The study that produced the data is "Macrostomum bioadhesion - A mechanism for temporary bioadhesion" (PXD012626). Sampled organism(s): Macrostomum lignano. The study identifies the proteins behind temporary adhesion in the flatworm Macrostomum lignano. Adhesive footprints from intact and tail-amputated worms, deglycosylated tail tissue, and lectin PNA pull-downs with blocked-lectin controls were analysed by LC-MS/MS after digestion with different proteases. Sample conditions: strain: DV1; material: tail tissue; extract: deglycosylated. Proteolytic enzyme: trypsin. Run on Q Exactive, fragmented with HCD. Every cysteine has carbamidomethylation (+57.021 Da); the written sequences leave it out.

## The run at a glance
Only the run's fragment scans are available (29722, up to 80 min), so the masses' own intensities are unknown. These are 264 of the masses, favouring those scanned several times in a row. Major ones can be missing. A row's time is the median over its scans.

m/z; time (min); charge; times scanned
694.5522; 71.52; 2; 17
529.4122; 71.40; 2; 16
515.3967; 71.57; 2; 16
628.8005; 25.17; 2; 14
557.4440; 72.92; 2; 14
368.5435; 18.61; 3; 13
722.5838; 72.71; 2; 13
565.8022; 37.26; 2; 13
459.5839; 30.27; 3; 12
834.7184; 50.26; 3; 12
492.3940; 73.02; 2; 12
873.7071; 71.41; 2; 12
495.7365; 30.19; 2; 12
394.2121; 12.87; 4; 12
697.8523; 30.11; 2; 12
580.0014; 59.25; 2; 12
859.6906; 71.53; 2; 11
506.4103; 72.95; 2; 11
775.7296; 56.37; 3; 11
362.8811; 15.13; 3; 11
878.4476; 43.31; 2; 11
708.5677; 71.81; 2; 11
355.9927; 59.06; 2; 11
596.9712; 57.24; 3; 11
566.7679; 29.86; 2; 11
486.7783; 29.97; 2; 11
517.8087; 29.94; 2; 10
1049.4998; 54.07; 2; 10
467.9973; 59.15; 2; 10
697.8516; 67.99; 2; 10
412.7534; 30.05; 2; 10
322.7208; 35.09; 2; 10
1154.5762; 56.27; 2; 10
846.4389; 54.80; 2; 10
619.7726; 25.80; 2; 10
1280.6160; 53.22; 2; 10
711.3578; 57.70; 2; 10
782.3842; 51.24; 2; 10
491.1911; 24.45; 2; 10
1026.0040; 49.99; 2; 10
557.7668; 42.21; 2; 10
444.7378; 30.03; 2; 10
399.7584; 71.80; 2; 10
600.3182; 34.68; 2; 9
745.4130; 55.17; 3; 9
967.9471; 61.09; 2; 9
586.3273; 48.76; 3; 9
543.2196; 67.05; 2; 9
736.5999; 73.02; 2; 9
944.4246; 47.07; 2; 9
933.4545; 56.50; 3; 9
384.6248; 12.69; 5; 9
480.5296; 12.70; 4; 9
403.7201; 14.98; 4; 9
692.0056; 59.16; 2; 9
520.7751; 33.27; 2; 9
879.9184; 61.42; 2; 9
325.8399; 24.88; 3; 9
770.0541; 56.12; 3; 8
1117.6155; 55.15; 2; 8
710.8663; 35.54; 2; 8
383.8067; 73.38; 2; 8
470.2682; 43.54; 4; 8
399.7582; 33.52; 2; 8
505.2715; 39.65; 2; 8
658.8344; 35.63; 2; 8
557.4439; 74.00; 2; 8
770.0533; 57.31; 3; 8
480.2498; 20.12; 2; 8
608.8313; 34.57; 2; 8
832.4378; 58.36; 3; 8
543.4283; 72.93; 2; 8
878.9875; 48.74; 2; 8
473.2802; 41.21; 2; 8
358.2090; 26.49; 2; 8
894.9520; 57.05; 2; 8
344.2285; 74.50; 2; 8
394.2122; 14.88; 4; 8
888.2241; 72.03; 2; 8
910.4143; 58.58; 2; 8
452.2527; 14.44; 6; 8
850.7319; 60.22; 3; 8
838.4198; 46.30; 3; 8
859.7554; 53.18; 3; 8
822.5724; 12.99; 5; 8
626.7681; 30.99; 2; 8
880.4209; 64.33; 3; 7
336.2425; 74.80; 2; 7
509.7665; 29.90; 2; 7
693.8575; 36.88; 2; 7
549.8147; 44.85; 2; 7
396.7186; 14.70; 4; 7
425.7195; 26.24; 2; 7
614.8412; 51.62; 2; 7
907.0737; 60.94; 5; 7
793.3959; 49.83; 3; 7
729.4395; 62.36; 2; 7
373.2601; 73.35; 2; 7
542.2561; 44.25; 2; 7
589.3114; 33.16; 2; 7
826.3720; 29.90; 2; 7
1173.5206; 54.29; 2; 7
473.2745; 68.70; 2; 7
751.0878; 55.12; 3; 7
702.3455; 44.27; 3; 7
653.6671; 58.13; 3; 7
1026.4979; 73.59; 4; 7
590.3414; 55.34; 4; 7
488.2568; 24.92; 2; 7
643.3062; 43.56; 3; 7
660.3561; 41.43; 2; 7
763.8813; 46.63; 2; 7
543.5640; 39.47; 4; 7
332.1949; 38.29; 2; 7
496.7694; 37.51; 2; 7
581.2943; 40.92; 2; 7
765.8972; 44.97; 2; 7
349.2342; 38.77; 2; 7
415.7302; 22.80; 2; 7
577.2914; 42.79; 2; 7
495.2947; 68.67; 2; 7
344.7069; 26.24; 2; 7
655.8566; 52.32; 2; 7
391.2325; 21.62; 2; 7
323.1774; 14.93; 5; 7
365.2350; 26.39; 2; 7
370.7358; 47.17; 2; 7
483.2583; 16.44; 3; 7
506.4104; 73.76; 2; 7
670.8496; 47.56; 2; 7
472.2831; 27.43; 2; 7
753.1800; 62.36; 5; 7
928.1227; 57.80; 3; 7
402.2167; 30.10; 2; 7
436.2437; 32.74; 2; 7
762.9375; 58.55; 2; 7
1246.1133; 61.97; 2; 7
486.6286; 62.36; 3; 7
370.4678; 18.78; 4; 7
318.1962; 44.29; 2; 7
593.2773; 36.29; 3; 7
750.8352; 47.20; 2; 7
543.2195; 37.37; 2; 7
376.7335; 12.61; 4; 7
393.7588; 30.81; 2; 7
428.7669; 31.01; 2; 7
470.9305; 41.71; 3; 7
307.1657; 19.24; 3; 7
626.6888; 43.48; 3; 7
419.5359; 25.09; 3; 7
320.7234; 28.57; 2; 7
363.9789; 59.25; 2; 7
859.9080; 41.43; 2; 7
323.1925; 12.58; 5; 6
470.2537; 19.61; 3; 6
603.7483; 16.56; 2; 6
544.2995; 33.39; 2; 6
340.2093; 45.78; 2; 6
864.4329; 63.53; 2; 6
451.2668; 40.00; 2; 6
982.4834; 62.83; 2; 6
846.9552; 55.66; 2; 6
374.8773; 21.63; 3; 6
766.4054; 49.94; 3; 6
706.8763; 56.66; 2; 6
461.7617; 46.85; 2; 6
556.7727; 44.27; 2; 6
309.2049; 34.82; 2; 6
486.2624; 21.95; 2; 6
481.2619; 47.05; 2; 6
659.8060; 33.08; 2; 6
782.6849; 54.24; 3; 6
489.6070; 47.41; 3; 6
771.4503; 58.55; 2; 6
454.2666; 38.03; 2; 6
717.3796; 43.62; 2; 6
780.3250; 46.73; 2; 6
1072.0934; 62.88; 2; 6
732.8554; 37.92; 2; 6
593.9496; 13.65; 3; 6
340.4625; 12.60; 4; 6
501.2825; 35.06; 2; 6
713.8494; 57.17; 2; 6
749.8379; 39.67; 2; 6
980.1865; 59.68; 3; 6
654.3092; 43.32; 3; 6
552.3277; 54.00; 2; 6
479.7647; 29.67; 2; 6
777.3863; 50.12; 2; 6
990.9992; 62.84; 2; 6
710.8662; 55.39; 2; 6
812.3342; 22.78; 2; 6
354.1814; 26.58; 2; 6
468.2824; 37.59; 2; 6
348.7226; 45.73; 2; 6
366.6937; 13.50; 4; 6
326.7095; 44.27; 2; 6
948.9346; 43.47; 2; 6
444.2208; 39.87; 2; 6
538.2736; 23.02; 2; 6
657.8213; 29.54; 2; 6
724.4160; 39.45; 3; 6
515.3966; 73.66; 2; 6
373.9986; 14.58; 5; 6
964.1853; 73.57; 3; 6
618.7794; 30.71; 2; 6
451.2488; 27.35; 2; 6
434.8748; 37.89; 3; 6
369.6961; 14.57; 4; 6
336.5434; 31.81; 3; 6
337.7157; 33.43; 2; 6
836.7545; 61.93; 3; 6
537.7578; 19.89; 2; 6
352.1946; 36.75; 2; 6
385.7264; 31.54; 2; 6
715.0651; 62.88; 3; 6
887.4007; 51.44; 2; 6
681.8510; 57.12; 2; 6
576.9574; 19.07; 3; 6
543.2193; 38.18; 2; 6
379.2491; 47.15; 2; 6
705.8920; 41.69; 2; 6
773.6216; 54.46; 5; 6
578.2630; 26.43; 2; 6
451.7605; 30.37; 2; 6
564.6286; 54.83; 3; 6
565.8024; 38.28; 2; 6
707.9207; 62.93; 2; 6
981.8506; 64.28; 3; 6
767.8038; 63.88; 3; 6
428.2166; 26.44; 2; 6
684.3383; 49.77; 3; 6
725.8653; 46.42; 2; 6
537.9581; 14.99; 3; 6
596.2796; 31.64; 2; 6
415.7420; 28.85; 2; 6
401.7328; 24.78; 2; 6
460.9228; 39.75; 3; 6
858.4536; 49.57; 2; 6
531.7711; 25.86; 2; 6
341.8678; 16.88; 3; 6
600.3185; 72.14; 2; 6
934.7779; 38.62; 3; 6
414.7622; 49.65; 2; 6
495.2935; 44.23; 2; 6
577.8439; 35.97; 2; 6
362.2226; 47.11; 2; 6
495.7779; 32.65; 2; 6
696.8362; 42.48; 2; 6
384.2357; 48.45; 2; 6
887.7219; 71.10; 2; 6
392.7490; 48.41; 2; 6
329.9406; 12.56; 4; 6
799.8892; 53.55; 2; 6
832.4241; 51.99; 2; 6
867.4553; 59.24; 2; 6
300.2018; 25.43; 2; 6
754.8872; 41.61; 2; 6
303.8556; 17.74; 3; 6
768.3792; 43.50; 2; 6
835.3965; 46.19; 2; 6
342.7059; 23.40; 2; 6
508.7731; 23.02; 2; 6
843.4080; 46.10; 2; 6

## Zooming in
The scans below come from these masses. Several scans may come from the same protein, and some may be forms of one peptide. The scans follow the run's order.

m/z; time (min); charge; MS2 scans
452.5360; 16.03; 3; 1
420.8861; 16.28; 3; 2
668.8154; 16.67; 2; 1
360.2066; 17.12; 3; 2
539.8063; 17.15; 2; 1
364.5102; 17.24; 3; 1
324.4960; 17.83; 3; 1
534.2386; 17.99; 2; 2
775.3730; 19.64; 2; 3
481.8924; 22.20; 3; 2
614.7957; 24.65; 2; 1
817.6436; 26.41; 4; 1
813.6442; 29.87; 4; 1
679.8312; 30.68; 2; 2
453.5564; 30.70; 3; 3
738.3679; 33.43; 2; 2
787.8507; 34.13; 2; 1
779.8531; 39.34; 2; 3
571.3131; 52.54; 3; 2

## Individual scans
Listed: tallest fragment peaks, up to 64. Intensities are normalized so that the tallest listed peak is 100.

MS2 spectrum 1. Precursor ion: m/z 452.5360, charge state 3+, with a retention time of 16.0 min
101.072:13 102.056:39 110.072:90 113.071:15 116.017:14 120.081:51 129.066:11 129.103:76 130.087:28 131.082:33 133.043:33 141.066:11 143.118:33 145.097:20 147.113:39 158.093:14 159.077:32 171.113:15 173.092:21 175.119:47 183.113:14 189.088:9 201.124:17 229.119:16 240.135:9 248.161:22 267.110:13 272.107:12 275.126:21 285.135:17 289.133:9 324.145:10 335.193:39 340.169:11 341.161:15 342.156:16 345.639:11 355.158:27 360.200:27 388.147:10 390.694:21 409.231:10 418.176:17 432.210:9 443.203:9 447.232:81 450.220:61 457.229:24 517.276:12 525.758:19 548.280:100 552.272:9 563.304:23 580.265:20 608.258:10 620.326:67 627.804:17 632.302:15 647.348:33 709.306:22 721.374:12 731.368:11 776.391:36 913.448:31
Top candidate: CKECGTGLDSTK
Confidence: very strong, 99%
Protein: Uncharacterized protein (BOX15_Mlig014215g1, A0A267EQK6)
Peak identities:
  147.113 y1+
  248.161 y2+
  335.193 y3+
  450.220 y4+
  563.304 y5+
  620.326 y6+
  721.374 y7+
  289.133 b2+
  418.176 b3+
  129.103 y1-H2O+
  130.087 y1-NH3+
  432.210 y4-H2O+
  272.107 b2-NH3+
  388.147 b7-H2O++
  133.043 a1+
  102.056 imm. E
Likely co-fragmented peptide: TGFHHEVTSGQR (3+, m/z 452.55): b2+ 159.077, y1+ 175.119, y3+ 360.200, b4+ 443.203, y4+ 447.232, y5+ 548.280, b5+ 580.265, y6+ 647.348, b6+ 709.306, y7+ 776.391, y8+ 913.448

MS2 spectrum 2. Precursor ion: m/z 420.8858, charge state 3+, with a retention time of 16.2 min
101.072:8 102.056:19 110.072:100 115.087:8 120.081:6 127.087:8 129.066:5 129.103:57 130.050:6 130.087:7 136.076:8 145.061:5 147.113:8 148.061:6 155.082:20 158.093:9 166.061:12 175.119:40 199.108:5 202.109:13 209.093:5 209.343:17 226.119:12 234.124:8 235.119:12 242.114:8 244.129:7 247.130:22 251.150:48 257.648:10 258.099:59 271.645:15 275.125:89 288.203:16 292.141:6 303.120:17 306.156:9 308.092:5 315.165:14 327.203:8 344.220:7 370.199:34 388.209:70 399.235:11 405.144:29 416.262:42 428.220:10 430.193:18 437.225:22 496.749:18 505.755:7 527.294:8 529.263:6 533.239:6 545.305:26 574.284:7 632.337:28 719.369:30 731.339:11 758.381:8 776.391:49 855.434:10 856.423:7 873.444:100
Top candidate: IHHPGSSEQLR
Confidence: very strong, 99%
Protein: Calmodulin (A0A1I8FUU4)
Peak identities:
  175.119 y1+
  288.203 y2+
  416.262 y3+
  545.305 y4+
  632.337 y5+
  719.369 y6+
  776.391 y7+
  873.444 y8+
  437.225 y8++
  505.755 y9++
  574.284 y10++
  251.150 b2+
  388.209 b3+
  271.645 b5++
  315.165 b6++
  158.093 y1-NH3+
  399.235 y3-NH3+
  527.294 y4-H2O+
  758.381 y7-H2O+
  855.434 y8-H2O+
  856.423 y8-NH3+
  428.220 y8-H2O++
  496.749 y9-H2O++
  370.199 b3-H2O+
  306.156 b6-H2O++
  127.087 internal PG-CO
  145.061 internal GS
  155.082 internal PG
  235.119 internal HP
  242.114 internal PGS
  247.130 internal HH-CO
  275.125 internal HH
  292.141 internal HPG
  101.072 imm. Q
  102.056 imm. E
  110.072 imm. H

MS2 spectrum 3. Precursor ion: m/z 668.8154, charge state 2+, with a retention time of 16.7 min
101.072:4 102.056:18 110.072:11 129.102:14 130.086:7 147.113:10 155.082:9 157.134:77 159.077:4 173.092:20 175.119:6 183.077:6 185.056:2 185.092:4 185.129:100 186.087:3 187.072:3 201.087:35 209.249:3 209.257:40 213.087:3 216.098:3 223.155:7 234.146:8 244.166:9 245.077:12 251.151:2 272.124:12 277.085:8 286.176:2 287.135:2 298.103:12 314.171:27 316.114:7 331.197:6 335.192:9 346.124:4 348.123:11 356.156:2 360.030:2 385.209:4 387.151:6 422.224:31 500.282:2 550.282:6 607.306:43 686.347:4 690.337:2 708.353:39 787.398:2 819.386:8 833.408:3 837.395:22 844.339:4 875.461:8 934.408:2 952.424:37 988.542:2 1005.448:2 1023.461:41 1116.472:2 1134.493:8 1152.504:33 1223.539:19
Top candidate: IAEADETGQSTSK
Confidence: very strong, 99%
Protein: Glycosyl hydrolase family 13 catalytic domain-containing protein (BOX15_Mlig033711g1, A0A267E7E0)
Peak identities:
  147.113 y1+
  234.146 y2+
  335.192 y3+
  422.224 y4+
  550.282 y5+
  607.306 y6+
  708.353 y7+
  837.395 y8+
  952.424 y9+
  1023.461 y10+
  1152.504 y11+
  1223.539 y12+
  185.129 b2+
  314.171 b3+
  385.209 b4+
  129.102 y1-H2O+
  130.086 y1-NH3+
  690.337 y7-H2O+
  819.386 y8-H2O+
  934.408 y9-H2O+
  1005.448 y10-H2O+
  1134.493 y11-H2O+
  157.134 a2+
  286.176 a3+
  159.077 internal TG
  173.092 internal AE-CO
  183.077 internal AE-H2O
  186.087 internal GQ
  187.072 internal AD
  201.087 internal AE
  216.098 internal QS
  245.077 internal DE
  272.124 internal AEA
  287.135 internal TGQ
  298.103 internal EAD-H2O
  316.114 internal EAD
  346.124 internal DET
  387.151 internal AEAD
  101.072 imm. Q
  102.056 imm. E

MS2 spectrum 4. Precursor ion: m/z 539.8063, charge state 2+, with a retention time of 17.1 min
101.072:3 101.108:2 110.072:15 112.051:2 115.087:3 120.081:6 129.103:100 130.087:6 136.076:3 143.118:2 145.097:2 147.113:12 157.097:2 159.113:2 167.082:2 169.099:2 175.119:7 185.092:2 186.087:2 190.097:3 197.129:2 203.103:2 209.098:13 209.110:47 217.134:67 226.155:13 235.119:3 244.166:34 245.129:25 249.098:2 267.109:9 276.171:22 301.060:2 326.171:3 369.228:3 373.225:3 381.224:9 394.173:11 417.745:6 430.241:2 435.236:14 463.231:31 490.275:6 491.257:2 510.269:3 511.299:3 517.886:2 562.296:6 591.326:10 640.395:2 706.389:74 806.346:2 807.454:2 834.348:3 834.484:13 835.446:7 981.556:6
Top candidate: PFKPVEHPK
Confidence: very strong, 99%
Protein: Uncharacterized protein (BOX15_Mlig014215g1, A0A267EQK6)
Peak identities:
  147.113 y1+
  244.166 y2+
  381.224 y3+
  510.269 y4+
  706.389 y6+
  834.484 y7+
  417.745 y7++
  981.556 y8+
  245.129 b2+
  373.225 b3+
  835.446 b7+
  129.103 y1-H2O+
  130.087 y1-NH3+
  226.155 y2-H2O+
  591.326 y5-H2O+
  276.171 b5-H2O++
  217.134 a2+
  807.454 a7+
  197.129 internal PV
  235.119 internal HP
  249.098 internal EH-H2O
  267.109 internal EH
  326.171 internal PVE
  463.231 internal PVEH
  101.108 imm. K
  110.072 imm. H
  120.081 imm. F

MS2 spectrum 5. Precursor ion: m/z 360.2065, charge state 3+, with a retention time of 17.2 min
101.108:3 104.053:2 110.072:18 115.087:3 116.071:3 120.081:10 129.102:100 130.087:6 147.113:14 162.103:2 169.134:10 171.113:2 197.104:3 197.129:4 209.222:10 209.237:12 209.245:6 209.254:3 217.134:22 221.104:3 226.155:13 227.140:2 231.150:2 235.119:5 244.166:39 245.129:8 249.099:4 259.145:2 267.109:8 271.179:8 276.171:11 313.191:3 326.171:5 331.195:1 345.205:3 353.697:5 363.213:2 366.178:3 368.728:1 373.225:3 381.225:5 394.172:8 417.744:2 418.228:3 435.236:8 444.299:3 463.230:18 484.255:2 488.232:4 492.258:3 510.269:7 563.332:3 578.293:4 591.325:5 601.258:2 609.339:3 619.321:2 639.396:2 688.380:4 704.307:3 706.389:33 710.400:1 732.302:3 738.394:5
The same neutral mass as scan 4, at another charge and at about the same time. Recurring here: that scan's b2+, b3+, y1+, y2+, y3+, y4+, y6+ and y7++.
Top candidate: PFKPVEHPK
Confidence: very strong, 99%
Protein: Uncharacterized protein (BOX15_Mlig014215g1, A0A267EQK6)
Peak identities:
  147.113 y1+
  244.166 y2+
  381.225 y3+
  510.269 y4+
  609.339 y5+
  706.389 y6+
  353.697 y6++
  417.744 y7++
  245.129 b2+
  373.225 b3+
  418.228 b7++
  129.102 y1-H2O+
  130.087 y1-NH3+
  226.155 y2-H2O+
  227.140 y2-NH3+
  363.213 y3-H2O+
  492.258 y4-H2O+
  591.325 y5-H2O+
  688.380 y6-H2O+
  276.171 b5-H2O++
  217.134 a2+
  169.134 internal PV-CO
  197.129 internal PV
  235.119 internal HP
  249.099 internal EH-H2O
  267.109 internal EH
  326.171 internal PVE
  366.178 internal VEH
  463.230 internal PVEH
  101.108 imm. K
  110.072 imm. H
  120.081 imm. F

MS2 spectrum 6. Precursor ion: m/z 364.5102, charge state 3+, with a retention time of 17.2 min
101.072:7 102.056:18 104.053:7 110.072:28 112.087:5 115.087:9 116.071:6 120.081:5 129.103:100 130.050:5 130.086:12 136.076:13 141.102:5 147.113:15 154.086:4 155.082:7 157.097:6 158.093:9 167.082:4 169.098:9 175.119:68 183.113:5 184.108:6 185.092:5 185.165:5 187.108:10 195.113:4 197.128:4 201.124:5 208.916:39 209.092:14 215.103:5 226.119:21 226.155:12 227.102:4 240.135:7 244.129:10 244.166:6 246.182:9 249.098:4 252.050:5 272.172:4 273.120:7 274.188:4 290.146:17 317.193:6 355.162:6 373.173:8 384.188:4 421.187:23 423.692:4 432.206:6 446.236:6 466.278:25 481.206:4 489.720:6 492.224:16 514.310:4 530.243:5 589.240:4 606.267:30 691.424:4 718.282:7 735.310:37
Top candidate: LDKENAMDR
Confidence: very strong, 99%
Protein: Tropomyosin (BOX15_Mlig001652g4, A0A267GDX8)
Peak identities:
  175.119 y1+
  290.146 y2+
  421.187 y3+
  492.224 y4+
  606.267 y5+
  735.310 y6+
  432.206 y7++
  489.720 y8++
  158.093 y1-NH3+
  273.120 y2-NH3+
  589.240 y5-NH3+
  718.282 y6-NH3+
  423.692 y7-NH3++
  481.206 y8-NH3++
  201.124 a2+
  355.162 internal DKE-H2O
  373.173 internal DKE
  102.056 imm. E
  104.053 imm. M
  112.087 imm. R-NH3

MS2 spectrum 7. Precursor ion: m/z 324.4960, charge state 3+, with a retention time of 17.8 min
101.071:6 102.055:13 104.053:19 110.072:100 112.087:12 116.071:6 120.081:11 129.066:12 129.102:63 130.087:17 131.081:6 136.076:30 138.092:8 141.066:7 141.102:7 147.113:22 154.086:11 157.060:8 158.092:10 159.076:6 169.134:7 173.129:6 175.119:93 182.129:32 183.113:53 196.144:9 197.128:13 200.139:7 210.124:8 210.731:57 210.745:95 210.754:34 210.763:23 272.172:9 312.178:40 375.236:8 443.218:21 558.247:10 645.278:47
Top candidate: QVVSDMHR
Confidence: very strong, 99%
Protein: Calmodulin (A0A1I8FUU4)
Peak identities:
  175.119 y1+
  312.178 y2+
  443.218 y3+
  558.247 y4+
  645.278 y5+
  158.092 y1-NH3+
  210.124 b2-H2O+
  101.071 a1+
  200.139 a2+
  104.053 imm. M
  110.072 imm. H
  112.087 imm. R-NH3

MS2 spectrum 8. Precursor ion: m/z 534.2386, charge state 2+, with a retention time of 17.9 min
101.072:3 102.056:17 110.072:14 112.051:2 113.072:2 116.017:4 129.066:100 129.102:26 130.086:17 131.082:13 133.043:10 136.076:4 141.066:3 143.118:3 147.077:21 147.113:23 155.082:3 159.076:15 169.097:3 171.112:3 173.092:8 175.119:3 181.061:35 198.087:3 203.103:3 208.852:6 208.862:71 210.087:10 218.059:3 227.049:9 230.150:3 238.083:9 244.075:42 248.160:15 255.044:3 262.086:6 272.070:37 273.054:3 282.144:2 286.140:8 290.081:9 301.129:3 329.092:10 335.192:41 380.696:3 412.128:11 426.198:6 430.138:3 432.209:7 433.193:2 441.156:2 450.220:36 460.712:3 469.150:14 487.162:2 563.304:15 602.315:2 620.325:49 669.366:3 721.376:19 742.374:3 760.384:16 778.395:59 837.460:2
Compared with scan 1, the neutral mass is about 288.12 Da lighter. Shared peaks include scan 1's y1+, y2+, y3+, y4+, y5+, y6+ and y7+.
Top candidate: ECGTGLDSTK
Confidence: very strong, 99%
Protein: Uncharacterized protein (BOX15_Mlig014215g1, A0A267EQK6)
Peak identities:
  147.113 y1+
  248.160 y2+
  335.192 y3+
  450.220 y4+
  563.304 y5+
  620.325 y6+
  721.376 y7+
  778.395 y8+
  290.081 b2+
  129.102 y1-H2O+
  130.086 y1-NH3+
  230.150 y2-H2O+
  432.209 y4-H2O+
  433.193 y4-NH3+
  602.315 y6-H2O+
  760.384 y8-H2O+
  380.696 y8-H2O++
  460.712 y9-H2O++
  272.070 b2-H2O+
  329.092 b3-H2O+
  430.138 b4-H2O+
  487.162 b5-H2O+
  102.056 a1+
  262.086 a2+
  131.082 internal GT-CO
  141.066 internal GT-H2O
  143.118 internal GL-CO
  159.076 internal GT
  171.112 internal GL
  218.059 internal CG
  286.140 internal GLD
  133.043 imm. C(cam)

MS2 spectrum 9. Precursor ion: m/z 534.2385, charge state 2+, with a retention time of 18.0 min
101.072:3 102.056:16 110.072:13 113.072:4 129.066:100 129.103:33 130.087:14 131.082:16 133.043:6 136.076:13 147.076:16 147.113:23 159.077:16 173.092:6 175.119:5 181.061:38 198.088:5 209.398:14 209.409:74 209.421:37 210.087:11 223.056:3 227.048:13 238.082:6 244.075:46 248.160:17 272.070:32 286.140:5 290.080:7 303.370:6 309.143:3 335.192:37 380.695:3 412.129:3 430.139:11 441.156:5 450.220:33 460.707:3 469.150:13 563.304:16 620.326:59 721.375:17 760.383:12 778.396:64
The same precursor as scan 8 and at about the same time. Recurring here: that scan's y1+, y2+, y3+, y4+, y5+, y6+, y7+ and y8+.
Top candidate: ECGTGLDSTK
Confidence: very strong, 99%
Protein: Uncharacterized protein (BOX15_Mlig014215g1, A0A267EQK6)
Peak identities:
  147.113 y1+
  248.160 y2+
  335.192 y3+
  450.220 y4+
  563.304 y5+
  620.326 y6+
  721.375 y7+
  778.396 y8+
  290.080 b2+
  129.103 y1-H2O+
  130.087 y1-NH3+
  760.383 y8-H2O+
  380.695 y8-H2O++
  460.707 y9-H2O++
  272.070 b2-H2O+
  430.139 b4-H2O+
  102.056 a1+
  131.082 internal GT-CO
  159.077 internal GT
  286.140 internal GLD
  133.043 imm. C(cam)

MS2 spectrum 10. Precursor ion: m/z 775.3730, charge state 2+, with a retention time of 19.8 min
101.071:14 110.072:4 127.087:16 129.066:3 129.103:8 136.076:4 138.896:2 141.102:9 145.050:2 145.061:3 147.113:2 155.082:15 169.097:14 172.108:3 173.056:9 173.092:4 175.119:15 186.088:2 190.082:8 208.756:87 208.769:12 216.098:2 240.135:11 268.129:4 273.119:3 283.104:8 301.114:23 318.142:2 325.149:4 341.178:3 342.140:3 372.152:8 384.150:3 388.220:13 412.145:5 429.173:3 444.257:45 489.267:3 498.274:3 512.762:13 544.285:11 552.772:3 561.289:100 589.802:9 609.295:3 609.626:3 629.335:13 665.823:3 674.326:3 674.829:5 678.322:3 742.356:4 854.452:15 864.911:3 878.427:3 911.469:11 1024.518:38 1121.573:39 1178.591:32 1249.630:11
Top candidate: unidentified

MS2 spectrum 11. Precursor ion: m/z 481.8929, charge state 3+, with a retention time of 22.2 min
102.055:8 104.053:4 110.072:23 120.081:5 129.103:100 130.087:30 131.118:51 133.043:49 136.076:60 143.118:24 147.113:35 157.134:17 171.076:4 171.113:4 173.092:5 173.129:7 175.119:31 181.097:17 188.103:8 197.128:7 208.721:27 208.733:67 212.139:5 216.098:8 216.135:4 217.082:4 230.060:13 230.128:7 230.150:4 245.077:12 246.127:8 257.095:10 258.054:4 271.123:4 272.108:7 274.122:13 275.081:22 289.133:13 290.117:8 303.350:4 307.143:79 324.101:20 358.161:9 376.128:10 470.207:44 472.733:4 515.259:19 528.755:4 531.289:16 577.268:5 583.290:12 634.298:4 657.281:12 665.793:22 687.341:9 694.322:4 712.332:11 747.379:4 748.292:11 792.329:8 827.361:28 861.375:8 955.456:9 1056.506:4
Top candidate: LCNTKDEIYCK
Confidence: very strong, 99%
Protein: Uncharacterized protein (BOX15_Mlig014215g1, A0A267EQK6)
Peak identities:
  147.113 y1+
  307.143 y2+
  470.207 y3+
  583.290 y4+
  712.332 y5+
  827.361 y6+
  955.456 y7+
  1056.506 y8+
  528.755 y8++
  665.793 y10++
  274.122 b2+
  861.375 b7+
  129.103 y1-H2O+
  130.087 y1-NH3+
  289.133 y2-H2O+
  290.117 y2-NH3+
  694.322 y5-H2O+
  577.268 y9-NH3++
  657.281 y10-NH3++
  358.161 b6-NH3++
  246.127 a2+
  376.128 internal CNT
  102.055 imm. E
  133.043 imm. C(cam)
  136.076 imm. Y

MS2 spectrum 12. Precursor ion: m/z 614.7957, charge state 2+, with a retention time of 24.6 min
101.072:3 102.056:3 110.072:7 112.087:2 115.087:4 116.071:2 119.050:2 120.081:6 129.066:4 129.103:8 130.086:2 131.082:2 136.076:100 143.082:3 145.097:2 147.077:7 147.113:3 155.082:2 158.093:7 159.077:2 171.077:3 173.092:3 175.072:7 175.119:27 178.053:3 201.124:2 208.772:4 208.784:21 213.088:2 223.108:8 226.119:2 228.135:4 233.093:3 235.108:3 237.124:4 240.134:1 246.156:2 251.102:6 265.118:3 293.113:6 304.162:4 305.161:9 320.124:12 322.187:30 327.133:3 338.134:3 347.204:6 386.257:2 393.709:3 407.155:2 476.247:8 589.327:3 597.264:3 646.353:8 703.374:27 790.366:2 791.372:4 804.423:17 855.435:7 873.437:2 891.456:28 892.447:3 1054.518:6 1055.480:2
Top candidate: SSYSTGGIETAR
Confidence: very strong, 99%
Protein: Leucine-rich repeat protein (A0A1I8HRG4)
Peak identities:
  175.119 y1+
  246.156 y2+
  347.204 y3+
  476.247 y4+
  589.327 y5+
  646.353 y6+
  703.374 y7+
  804.423 y8+
  891.456 y9+
  1054.518 y10+
  175.072 b2+
  338.134 b3+
  158.093 y1-NH3+
  393.709 y8-H2O++
  873.437 y9-H2O+
  320.124 b3-H2O+
  407.155 b4-H2O+
  147.077 a2+
  131.082 internal TG-CO
  145.097 internal TA-CO
  155.082 internal TA-H2O
  159.077 internal TG
  173.092 internal TA
  223.108 internal SY-CO
  228.135 internal GGI
  233.093 internal SY-H2O
  251.102 internal SY
  102.056 imm. E
  112.087 imm. R-NH3
  136.076 imm. Y

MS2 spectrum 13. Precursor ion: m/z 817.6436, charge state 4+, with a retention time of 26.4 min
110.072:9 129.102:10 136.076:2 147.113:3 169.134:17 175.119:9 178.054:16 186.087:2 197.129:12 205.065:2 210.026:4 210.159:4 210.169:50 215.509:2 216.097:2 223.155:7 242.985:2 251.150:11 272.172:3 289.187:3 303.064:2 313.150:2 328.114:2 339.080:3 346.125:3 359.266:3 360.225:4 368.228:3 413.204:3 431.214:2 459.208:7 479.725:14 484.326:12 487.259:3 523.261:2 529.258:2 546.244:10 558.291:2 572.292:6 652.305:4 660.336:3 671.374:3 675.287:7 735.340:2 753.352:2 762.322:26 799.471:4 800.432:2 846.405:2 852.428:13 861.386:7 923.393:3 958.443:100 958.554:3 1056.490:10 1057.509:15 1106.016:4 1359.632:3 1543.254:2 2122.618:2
Top candidate: HLGNTETVSNKPTGQGSAM[Oxidation]GGAVVPVSEGGCPR
Confidence: strong, 90%
Protein: Uncharacterized protein (BOX15_Mlig014215g1, A0A267EQK6)
Peak identities:
  175.119 y1+
  272.172 y2+
  546.244 y5+
  675.287 y6+
  762.322 y7+
  861.386 y8+
  958.443 y9+
  479.725 y9++
  1057.509 y10+
  529.258 y10++
  251.150 b2+
  523.261 b5+
  652.305 b6+
  753.352 b7+
  852.428 b8+
  1056.490 b22++
  1106.016 b23++
  735.340 b7-H2O+
  846.405 b17-NH3++
  223.155 a2+
  169.134 internal VP-CO
  186.087 internal GQ
  197.129 internal VP
  205.065 internal M[Oxidation]G
  216.097 internal NT
  413.204 internal PVSE
  431.214 internal TETV
  110.072 imm. H

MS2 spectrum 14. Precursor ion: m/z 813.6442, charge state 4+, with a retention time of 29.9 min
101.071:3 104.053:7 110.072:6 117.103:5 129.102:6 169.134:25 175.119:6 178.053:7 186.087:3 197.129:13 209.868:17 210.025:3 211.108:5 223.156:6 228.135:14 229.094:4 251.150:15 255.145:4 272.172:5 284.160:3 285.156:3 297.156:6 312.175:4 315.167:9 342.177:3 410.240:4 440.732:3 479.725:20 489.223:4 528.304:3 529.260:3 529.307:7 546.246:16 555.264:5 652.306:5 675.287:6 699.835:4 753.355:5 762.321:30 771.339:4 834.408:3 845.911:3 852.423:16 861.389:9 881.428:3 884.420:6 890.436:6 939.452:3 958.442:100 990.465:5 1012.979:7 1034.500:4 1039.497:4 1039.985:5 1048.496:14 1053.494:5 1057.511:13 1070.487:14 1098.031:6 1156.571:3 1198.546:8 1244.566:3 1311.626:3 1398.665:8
Against scan 13, this peptide measures about 16.00 Da lighter. Shared peaks include scan 13's y5+, y6+, y7+, y8+, y9+, y9++, y10+ and y10++. Moved by the same mass, divided by the ion's charge: scan 13's b22++ to 1048.496, b23++ to 1098.031.
Top candidate: HLGNTETVSNKPTGQGSAMGGAVVPVSEGGCPR
Confidence: very strong, 99%
Protein: Uncharacterized protein (BOX15_Mlig014215g1, A0A267EQK6)
Peak identities:
  175.119 y1+
  272.172 y2+
  489.223 y4+
  546.246 y5+
  675.287 y6+
  762.321 y7+
  861.389 y8+
  958.442 y9+
  479.725 y9++
  1057.511 y10+
  529.260 y10++
  1156.571 y11+
  251.150 b2+
  652.306 b6+
  753.355 b7+
  852.423 b8+
  939.452 b9+
  1053.494 b10+
  890.436 b18++
  1012.979 b21++
  1048.496 b22++
  1098.031 b23++
  255.145 y2-NH3+
  1039.497 y10-H2O+
  834.408 b8-H2O+
  845.911 b17-H2O++
  881.428 b18-H2O++
  1039.985 b22-NH3++
  223.156 a2+
  169.134 internal VP-CO
  186.087 internal GQ
  197.129 internal VP
  228.135 internal GAV
  284.160 internal PVS
  285.156 internal LGN
  101.071 imm. Q
  104.053 imm. M
  110.072 imm. H

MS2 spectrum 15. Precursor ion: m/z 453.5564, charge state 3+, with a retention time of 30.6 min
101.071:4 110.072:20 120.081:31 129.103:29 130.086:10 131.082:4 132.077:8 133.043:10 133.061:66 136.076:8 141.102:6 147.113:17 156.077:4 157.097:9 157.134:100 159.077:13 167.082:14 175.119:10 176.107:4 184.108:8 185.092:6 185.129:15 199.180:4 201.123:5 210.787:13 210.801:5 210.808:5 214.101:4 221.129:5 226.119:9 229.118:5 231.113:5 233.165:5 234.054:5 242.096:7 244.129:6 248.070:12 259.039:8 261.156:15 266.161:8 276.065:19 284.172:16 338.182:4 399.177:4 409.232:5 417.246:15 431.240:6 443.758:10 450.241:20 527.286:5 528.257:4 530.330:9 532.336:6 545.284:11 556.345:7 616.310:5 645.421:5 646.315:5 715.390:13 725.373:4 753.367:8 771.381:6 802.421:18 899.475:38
Top candidate: AIDCPSGINFHK
Confidence: very strong, 99%
Protein: Uncharacterized protein (BOX15_Mlig014215g1, A0A267EQK6)
Peak identities:
  147.113 y1+
  284.172 y2+
  431.240 y3+
  545.284 y4+
  715.390 y6+
  802.421 y7+
  899.475 y8+
  450.241 y8++
  185.129 b2+
  129.103 y1-H2O+
  130.086 y1-NH3+
  266.161 y2-H2O+
  528.257 y4-NH3+
  157.134 a2+
  157.097 internal PS-CO
  167.082 internal PS-H2O
  185.092 internal PS
  201.123 internal ID-CO
  229.118 internal ID
  248.070 internal DC-CO
  276.065 internal DC
  399.177 internal NFH
  616.310 internal PSGINF
  110.072 imm. H
  120.081 imm. F
  133.043 imm. C(cam)

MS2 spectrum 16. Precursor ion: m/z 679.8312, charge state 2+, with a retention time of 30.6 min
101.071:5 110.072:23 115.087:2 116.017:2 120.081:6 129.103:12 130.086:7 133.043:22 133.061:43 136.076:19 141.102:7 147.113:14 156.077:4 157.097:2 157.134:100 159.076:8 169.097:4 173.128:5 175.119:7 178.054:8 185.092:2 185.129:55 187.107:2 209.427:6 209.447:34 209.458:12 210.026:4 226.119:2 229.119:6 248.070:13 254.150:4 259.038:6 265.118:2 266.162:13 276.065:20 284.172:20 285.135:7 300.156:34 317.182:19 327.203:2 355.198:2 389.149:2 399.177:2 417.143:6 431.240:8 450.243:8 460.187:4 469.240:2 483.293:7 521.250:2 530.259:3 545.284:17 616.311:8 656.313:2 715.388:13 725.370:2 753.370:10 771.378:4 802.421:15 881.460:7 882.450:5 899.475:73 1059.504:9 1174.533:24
The same neutral mass as scan 15, in a different charge state and at about the same time. Recurring here: that scan's y1+, y2+, y3+, y4+, y6+, y7+, y8+ and y8++.
Top candidate: AIDCPSGINFHK
Confidence: very strong, 99%
Protein: Uncharacterized protein (BOX15_Mlig014215g1, A0A267EQK6)
Peak identities:
  147.113 y1+
  284.172 y2+
  431.240 y3+
  545.284 y4+
  715.388 y6+
  802.421 y7+
  899.475 y8+
  450.243 y8++
  1059.504 y9+
  530.259 y9++
  1174.533 y10+
  185.129 b2+
  300.156 b3+
  460.187 b4+
  129.103 y1-H2O+
  130.086 y1-NH3+
  266.162 y2-H2O+
  881.460 y8-H2O+
  882.450 y8-NH3+
  521.250 y9-H2O++
  157.134 a2+
  157.097 internal PS-CO
  185.092 internal PS
  229.119 internal ID
  248.070 internal DC-CO
  276.065 internal DC
  285.135 internal FH
  355.198 internal PSGI
  389.149 internal IDC
  399.177 internal NFH
  469.240 internal PSGIN
  616.311 internal PSGINF
  110.072 imm. H
  120.081 imm. F
  133.043 imm. C(cam)

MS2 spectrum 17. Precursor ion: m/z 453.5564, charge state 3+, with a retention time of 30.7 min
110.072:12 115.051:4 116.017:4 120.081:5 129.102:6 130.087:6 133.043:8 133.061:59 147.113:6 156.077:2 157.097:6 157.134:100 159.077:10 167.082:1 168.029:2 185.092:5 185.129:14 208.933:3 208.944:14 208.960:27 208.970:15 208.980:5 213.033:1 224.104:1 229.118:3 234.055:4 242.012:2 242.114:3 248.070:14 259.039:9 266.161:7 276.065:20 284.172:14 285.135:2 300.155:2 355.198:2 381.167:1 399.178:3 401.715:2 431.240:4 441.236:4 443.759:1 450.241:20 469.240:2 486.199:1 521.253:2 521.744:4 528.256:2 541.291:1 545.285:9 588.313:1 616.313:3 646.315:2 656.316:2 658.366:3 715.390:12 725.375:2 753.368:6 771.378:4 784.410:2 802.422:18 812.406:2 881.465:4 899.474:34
Same precursor as scan 15 and at about the same time. Recurring here: scan 15's y1+, y2+, y3+, y4+, y6+, y7+, y8+ and y8++.
Top candidate: AIDCPSGINFHK
Confidence: very strong, 99%
Protein: Uncharacterized protein (BOX15_Mlig014215g1, A0A267EQK6)
Peak identities:
  147.113 y1+
  284.172 y2+
  431.240 y3+
  545.285 y4+
  658.366 y5+
  715.390 y6+
  802.422 y7+
  401.715 y7++
  899.474 y8+
  450.241 y8++
  185.129 b2+
  300.155 b3+
  129.102 y1-H2O+
  130.087 y1-NH3+
  266.161 y2-H2O+
  528.256 y4-NH3+
  784.410 y7-H2O+
  881.465 y8-H2O+
  441.236 y8-H2O++
  521.253 y9-H2O++
  521.744 y9-NH3++
  157.134 a2+
  157.097 internal PS-CO
  167.082 internal PS-H2O
  185.092 internal PS
  224.104 internal PSG-H2O
  229.118 internal ID
  242.114 internal PSG
  248.070 internal DC-CO
  276.065 internal DC
  285.135 internal FH
  355.198 internal PSGI
  399.178 internal NFH
  469.240 internal PSGIN
  486.199 internal IDCP
  616.313 internal PSGINF
  110.072 imm. H
  120.081 imm. F
  133.043 imm. C(cam)

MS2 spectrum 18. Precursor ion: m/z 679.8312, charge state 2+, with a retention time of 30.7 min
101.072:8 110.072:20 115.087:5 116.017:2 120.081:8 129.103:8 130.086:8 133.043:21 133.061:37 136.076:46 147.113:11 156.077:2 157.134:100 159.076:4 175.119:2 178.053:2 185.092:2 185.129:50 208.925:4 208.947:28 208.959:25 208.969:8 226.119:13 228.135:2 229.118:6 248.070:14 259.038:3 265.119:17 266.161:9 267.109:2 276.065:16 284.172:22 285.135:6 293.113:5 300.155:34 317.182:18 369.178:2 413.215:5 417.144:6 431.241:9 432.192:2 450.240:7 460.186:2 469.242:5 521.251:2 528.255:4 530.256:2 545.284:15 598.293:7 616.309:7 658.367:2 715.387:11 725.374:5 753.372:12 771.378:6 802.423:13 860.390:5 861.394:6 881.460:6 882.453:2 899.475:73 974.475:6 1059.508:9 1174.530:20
Same precursor as scan 16 and at about the same time. Recurring here: scan 16's y4+, y6+, y7+, y8+, y8++, y9+, y9++ and y10+.
Top candidate: AIDCPSGINFHK
Confidence: very strong, 99%
Protein: Uncharacterized protein (BOX15_Mlig014215g1, A0A267EQK6)
Peak identities:
  147.113 y1+
  284.172 y2+
  431.241 y3+
  545.284 y4+
  658.367 y5+
  715.387 y6+
  802.423 y7+
  899.475 y8+
  450.240 y8++
  1059.508 y9+
  530.256 y9++
  1174.530 y10+
  185.129 b2+
  300.155 b3+
  460.186 b4+
  129.103 y1-H2O+
  130.086 y1-NH3+
  266.161 y2-H2O+
  528.255 y4-NH3+
  881.460 y8-H2O+
  882.453 y8-NH3+
  521.251 y9-H2O++
  157.134 a2+
  432.192 a4+
  185.092 internal PS
  228.135 internal IN
  229.118 internal ID
  248.070 internal DC-CO
  276.065 internal DC
  285.135 internal FH
  469.242 internal PSGIN
  616.309 internal PSGINF
  110.072 imm. H
  120.081 imm. F
  133.043 imm. C(cam)

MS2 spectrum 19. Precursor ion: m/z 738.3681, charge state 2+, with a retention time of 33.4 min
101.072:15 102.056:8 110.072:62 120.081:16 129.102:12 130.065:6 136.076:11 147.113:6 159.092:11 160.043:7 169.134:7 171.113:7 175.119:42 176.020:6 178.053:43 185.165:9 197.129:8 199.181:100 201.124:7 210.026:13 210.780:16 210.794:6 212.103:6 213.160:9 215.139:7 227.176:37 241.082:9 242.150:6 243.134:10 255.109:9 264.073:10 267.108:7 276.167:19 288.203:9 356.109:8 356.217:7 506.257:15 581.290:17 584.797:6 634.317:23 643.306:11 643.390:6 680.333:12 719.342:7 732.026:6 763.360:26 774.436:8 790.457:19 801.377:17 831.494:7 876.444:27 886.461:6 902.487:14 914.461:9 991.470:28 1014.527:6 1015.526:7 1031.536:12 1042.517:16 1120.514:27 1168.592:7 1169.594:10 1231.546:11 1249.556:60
Top candidate: LIEEDLEQTETR
Confidence: very strong, 99%
Protein: Tropomyosin (BOX15_Mlig001652g4, A0A267GDX8)
Peak identities:
  175.119 y1+
  276.167 y2+
  506.257 y4+
  634.317 y5+
  763.360 y6+
  876.444 y7+
  991.470 y8+
  1120.514 y9+
  1249.556 y10+
  227.176 b2+
  356.217 b3+
  1231.546 y10-H2O+
  199.181 a2+
  215.139 internal IE-CO
  243.134 internal IE
  101.072 imm. Q
  102.056 imm. E

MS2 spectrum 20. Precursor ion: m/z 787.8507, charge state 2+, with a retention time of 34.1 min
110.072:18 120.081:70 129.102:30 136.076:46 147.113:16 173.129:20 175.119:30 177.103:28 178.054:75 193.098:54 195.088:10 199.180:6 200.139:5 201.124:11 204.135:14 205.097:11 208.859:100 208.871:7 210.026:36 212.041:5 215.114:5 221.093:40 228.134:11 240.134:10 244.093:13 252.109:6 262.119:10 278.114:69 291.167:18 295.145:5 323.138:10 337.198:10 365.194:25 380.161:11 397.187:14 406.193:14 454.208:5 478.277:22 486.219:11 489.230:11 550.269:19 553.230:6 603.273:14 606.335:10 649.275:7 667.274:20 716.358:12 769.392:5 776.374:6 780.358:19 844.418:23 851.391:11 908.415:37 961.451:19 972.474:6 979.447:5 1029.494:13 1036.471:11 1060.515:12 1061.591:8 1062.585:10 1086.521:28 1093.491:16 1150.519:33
Top candidate: GYGFGGGAGALNM[Oxidation]DSGK
Confidence: very strong, 99%
Protein: Uncharacterized protein (BOX15_Mlig014215g1, A0A267EQK6)
Peak identities:
  147.113 y1+
  204.135 y2+
  291.167 y3+
  406.193 y4+
  553.230 y5+
  780.358 y7+
  851.391 y8+
  979.447 y10+
  1036.471 y11+
  1093.491 y12+
  1150.519 y13+
  221.093 b2+
  278.114 b3+
  908.415 b11+
  129.102 y1-H2O+
  489.230 y5-CH4SO+
  603.273 y6-CH4SO+
  716.358 y7-CH4SO+
  844.418 y9-CH4SO+
  961.451 y10-H2O+
  972.474 y11-CH4SO+
  1029.494 y12-CH4SO+
  1086.521 y13-CH4SO+
  649.275 b8-H2O+
  193.098 a2+
  177.103 internal GF-CO
  200.139 internal LN-CO
  205.097 internal GF
  228.134 internal LN
  262.119 internal GFG
  120.081 imm. F
  136.076 imm. Y

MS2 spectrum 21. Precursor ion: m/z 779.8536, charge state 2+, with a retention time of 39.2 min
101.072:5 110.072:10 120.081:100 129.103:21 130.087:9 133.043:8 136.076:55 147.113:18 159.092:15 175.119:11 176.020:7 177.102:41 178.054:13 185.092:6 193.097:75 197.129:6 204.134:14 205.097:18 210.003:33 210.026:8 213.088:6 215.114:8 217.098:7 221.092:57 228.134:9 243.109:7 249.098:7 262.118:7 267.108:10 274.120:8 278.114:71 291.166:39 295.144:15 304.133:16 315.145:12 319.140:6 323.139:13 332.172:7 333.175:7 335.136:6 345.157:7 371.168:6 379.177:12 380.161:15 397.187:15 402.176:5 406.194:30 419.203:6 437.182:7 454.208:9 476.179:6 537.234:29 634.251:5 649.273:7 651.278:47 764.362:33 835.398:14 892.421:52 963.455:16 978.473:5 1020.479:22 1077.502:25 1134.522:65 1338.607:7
Compared with scan 20, this peptide measures about 15.99 Da lighter. Shared peaks include scan 20's b2+, b3+, y1+, y2+, y3+ and y4+. Shifted by that mass: scan 20's y5+ to 537.234, y7+ to 764.362, y8+ to 835.398, y10+ to 963.455, y11+ to 1020.479.
Top candidate: GYGFGGGAGALNMDSGK
Confidence: very strong, 99%
Protein: Uncharacterized protein (BOX15_Mlig014215g1, A0A267EQK6)
Peak identities:
  147.113 y1+
  204.134 y2+
  291.166 y3+
  406.194 y4+
  537.234 y5+
  651.278 y6+
  764.362 y7+
  835.398 y8+
  892.421 y9+
  963.455 y10+
  1020.479 y11+
  1077.502 y12+
  1134.522 y13+
  1338.607 y15+
  221.092 b2+
  278.114 b3+
  129.103 y1-H2O+
  130.087 y1-NH3+
  634.251 y6-NH3+
  649.273 b8-H2O+
  193.097 a2+
  177.102 internal GF-CO
  205.097 internal GF
  228.134 internal LN
  243.109 internal GGGA
  262.118 internal GFG
  319.140 internal GFGG
  120.081 imm. F
  136.076 imm. Y

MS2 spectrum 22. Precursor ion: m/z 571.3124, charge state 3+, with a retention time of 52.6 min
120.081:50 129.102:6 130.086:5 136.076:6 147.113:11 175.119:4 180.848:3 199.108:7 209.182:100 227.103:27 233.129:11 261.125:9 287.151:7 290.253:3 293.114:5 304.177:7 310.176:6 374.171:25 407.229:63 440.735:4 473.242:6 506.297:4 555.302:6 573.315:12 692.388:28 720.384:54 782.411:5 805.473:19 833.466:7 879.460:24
Top candidate: FRPATFLPEFVPYK
Confidence: very strong, 99%
Protein: Leucine-rich repeat protein (A0A1I8HRG4)
Peak identities:
  147.113 y1+
  310.176 y2+
  407.229 y3+
  506.297 y4+
  782.411 y6+
  879.460 y7+
  304.177 b2+
  573.315 b5+
  720.384 b6+
  833.466 b7+
  129.102 y1-H2O+
  130.086 y1-NH3+
  287.151 b2-NH3+
  555.302 b5-H2O+
  692.388 a6+
  805.473 a7+
  199.108 internal PE-CO
  227.103 internal PE
  233.129 internal PY-CO
  261.125 internal PY
  374.171 internal PEF
  473.242 internal PEFV
  120.081 imm. F
  136.076 imm. Y

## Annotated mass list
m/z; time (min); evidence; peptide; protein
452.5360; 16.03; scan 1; CKECGTGLDSTK; Uncharacterized protein (A0A267EQK6)
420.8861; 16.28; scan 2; IHHPGSSEQLR; Calmodulin (A0A1I8FUU4)
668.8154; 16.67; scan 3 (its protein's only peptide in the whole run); IAEADETGQSTSK; Glycosyl hydrolase family 13 catalytic domain-containing protein (A0A267E7E0) (rests on one peptide)
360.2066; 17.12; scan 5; PFKPVEHPK; Uncharacterized protein (A0A267EQK6)
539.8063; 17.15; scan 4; PFKPVEHPK; Uncharacterized protein (A0A267EQK6)
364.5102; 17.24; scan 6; LDKENAMDR; Tropomyosin (A0A267GDX8)
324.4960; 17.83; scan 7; QVVSDMHR; Calmodulin (A0A1I8FUU4)
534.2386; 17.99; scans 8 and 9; ECGTGLDSTK; Uncharacterized protein (A0A267EQK6)
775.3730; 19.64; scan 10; no label; -
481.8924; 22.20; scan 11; LCNTKDEIYCK; Uncharacterized protein (A0A267EQK6)
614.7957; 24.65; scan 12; SSYSTGGIETAR; Leucine-rich repeat protein (A0A1I8HRG4)
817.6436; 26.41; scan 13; HLGNTETVSNKPTGQGSAM[Oxidation]GGAVVPVSEGGCPR; Uncharacterized protein (A0A267EQK6)
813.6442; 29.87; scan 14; HLGNTETVSNKPTGQGSAMGGAVVPVSEGGCPR; Uncharacterized protein (A0A267EQK6)
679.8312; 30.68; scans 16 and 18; AIDCPSGINFHK; Uncharacterized protein (A0A267EQK6)
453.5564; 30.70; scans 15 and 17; AIDCPSGINFHK; Uncharacterized protein (A0A267EQK6)
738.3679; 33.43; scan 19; LIEEDLEQTETR; Tropomyosin (A0A267GDX8)
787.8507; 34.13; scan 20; GYGFGGGAGALNM[Oxidation]DSGK; Uncharacterized protein (A0A267EQK6)
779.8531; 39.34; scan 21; GYGFGGGAGALNMDSGK; Uncharacterized protein (A0A267EQK6)
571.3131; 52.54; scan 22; FRPATFLPEFVPYK; Leucine-rich repeat protein (A0A1I8HRG4)

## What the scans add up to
- Scans 1, 4, 5, 8, 9, 11, 13, 14, 15, 16, 17, 18, 20 and 21: 7 peptides of Uncharacterized protein (BOX15_Mlig014215g1, A0A267EQK6). These scans cover residues 2-10, 71-120, 131-142 and 147-169 of its 193 residues.
- Scans 2 and 7: 2 peptides of Calmodulin (A0A1I8FUU4). These scans cover residues 174-181 and 234-244 of its 635 residues.
- Scans 6 and 19: 2 peptides of Tropomyosin (BOX15_Mlig001652g4, A0A267GDX8). These scans cover residues 13-21 and 94-105 of its 284 residues.
- Scans 12 and 22: 2 peptides of Leucine-rich repeat protein (A0A1I8HRG4). These scans cover residues 49-60 and 294-307 of its 410 residues.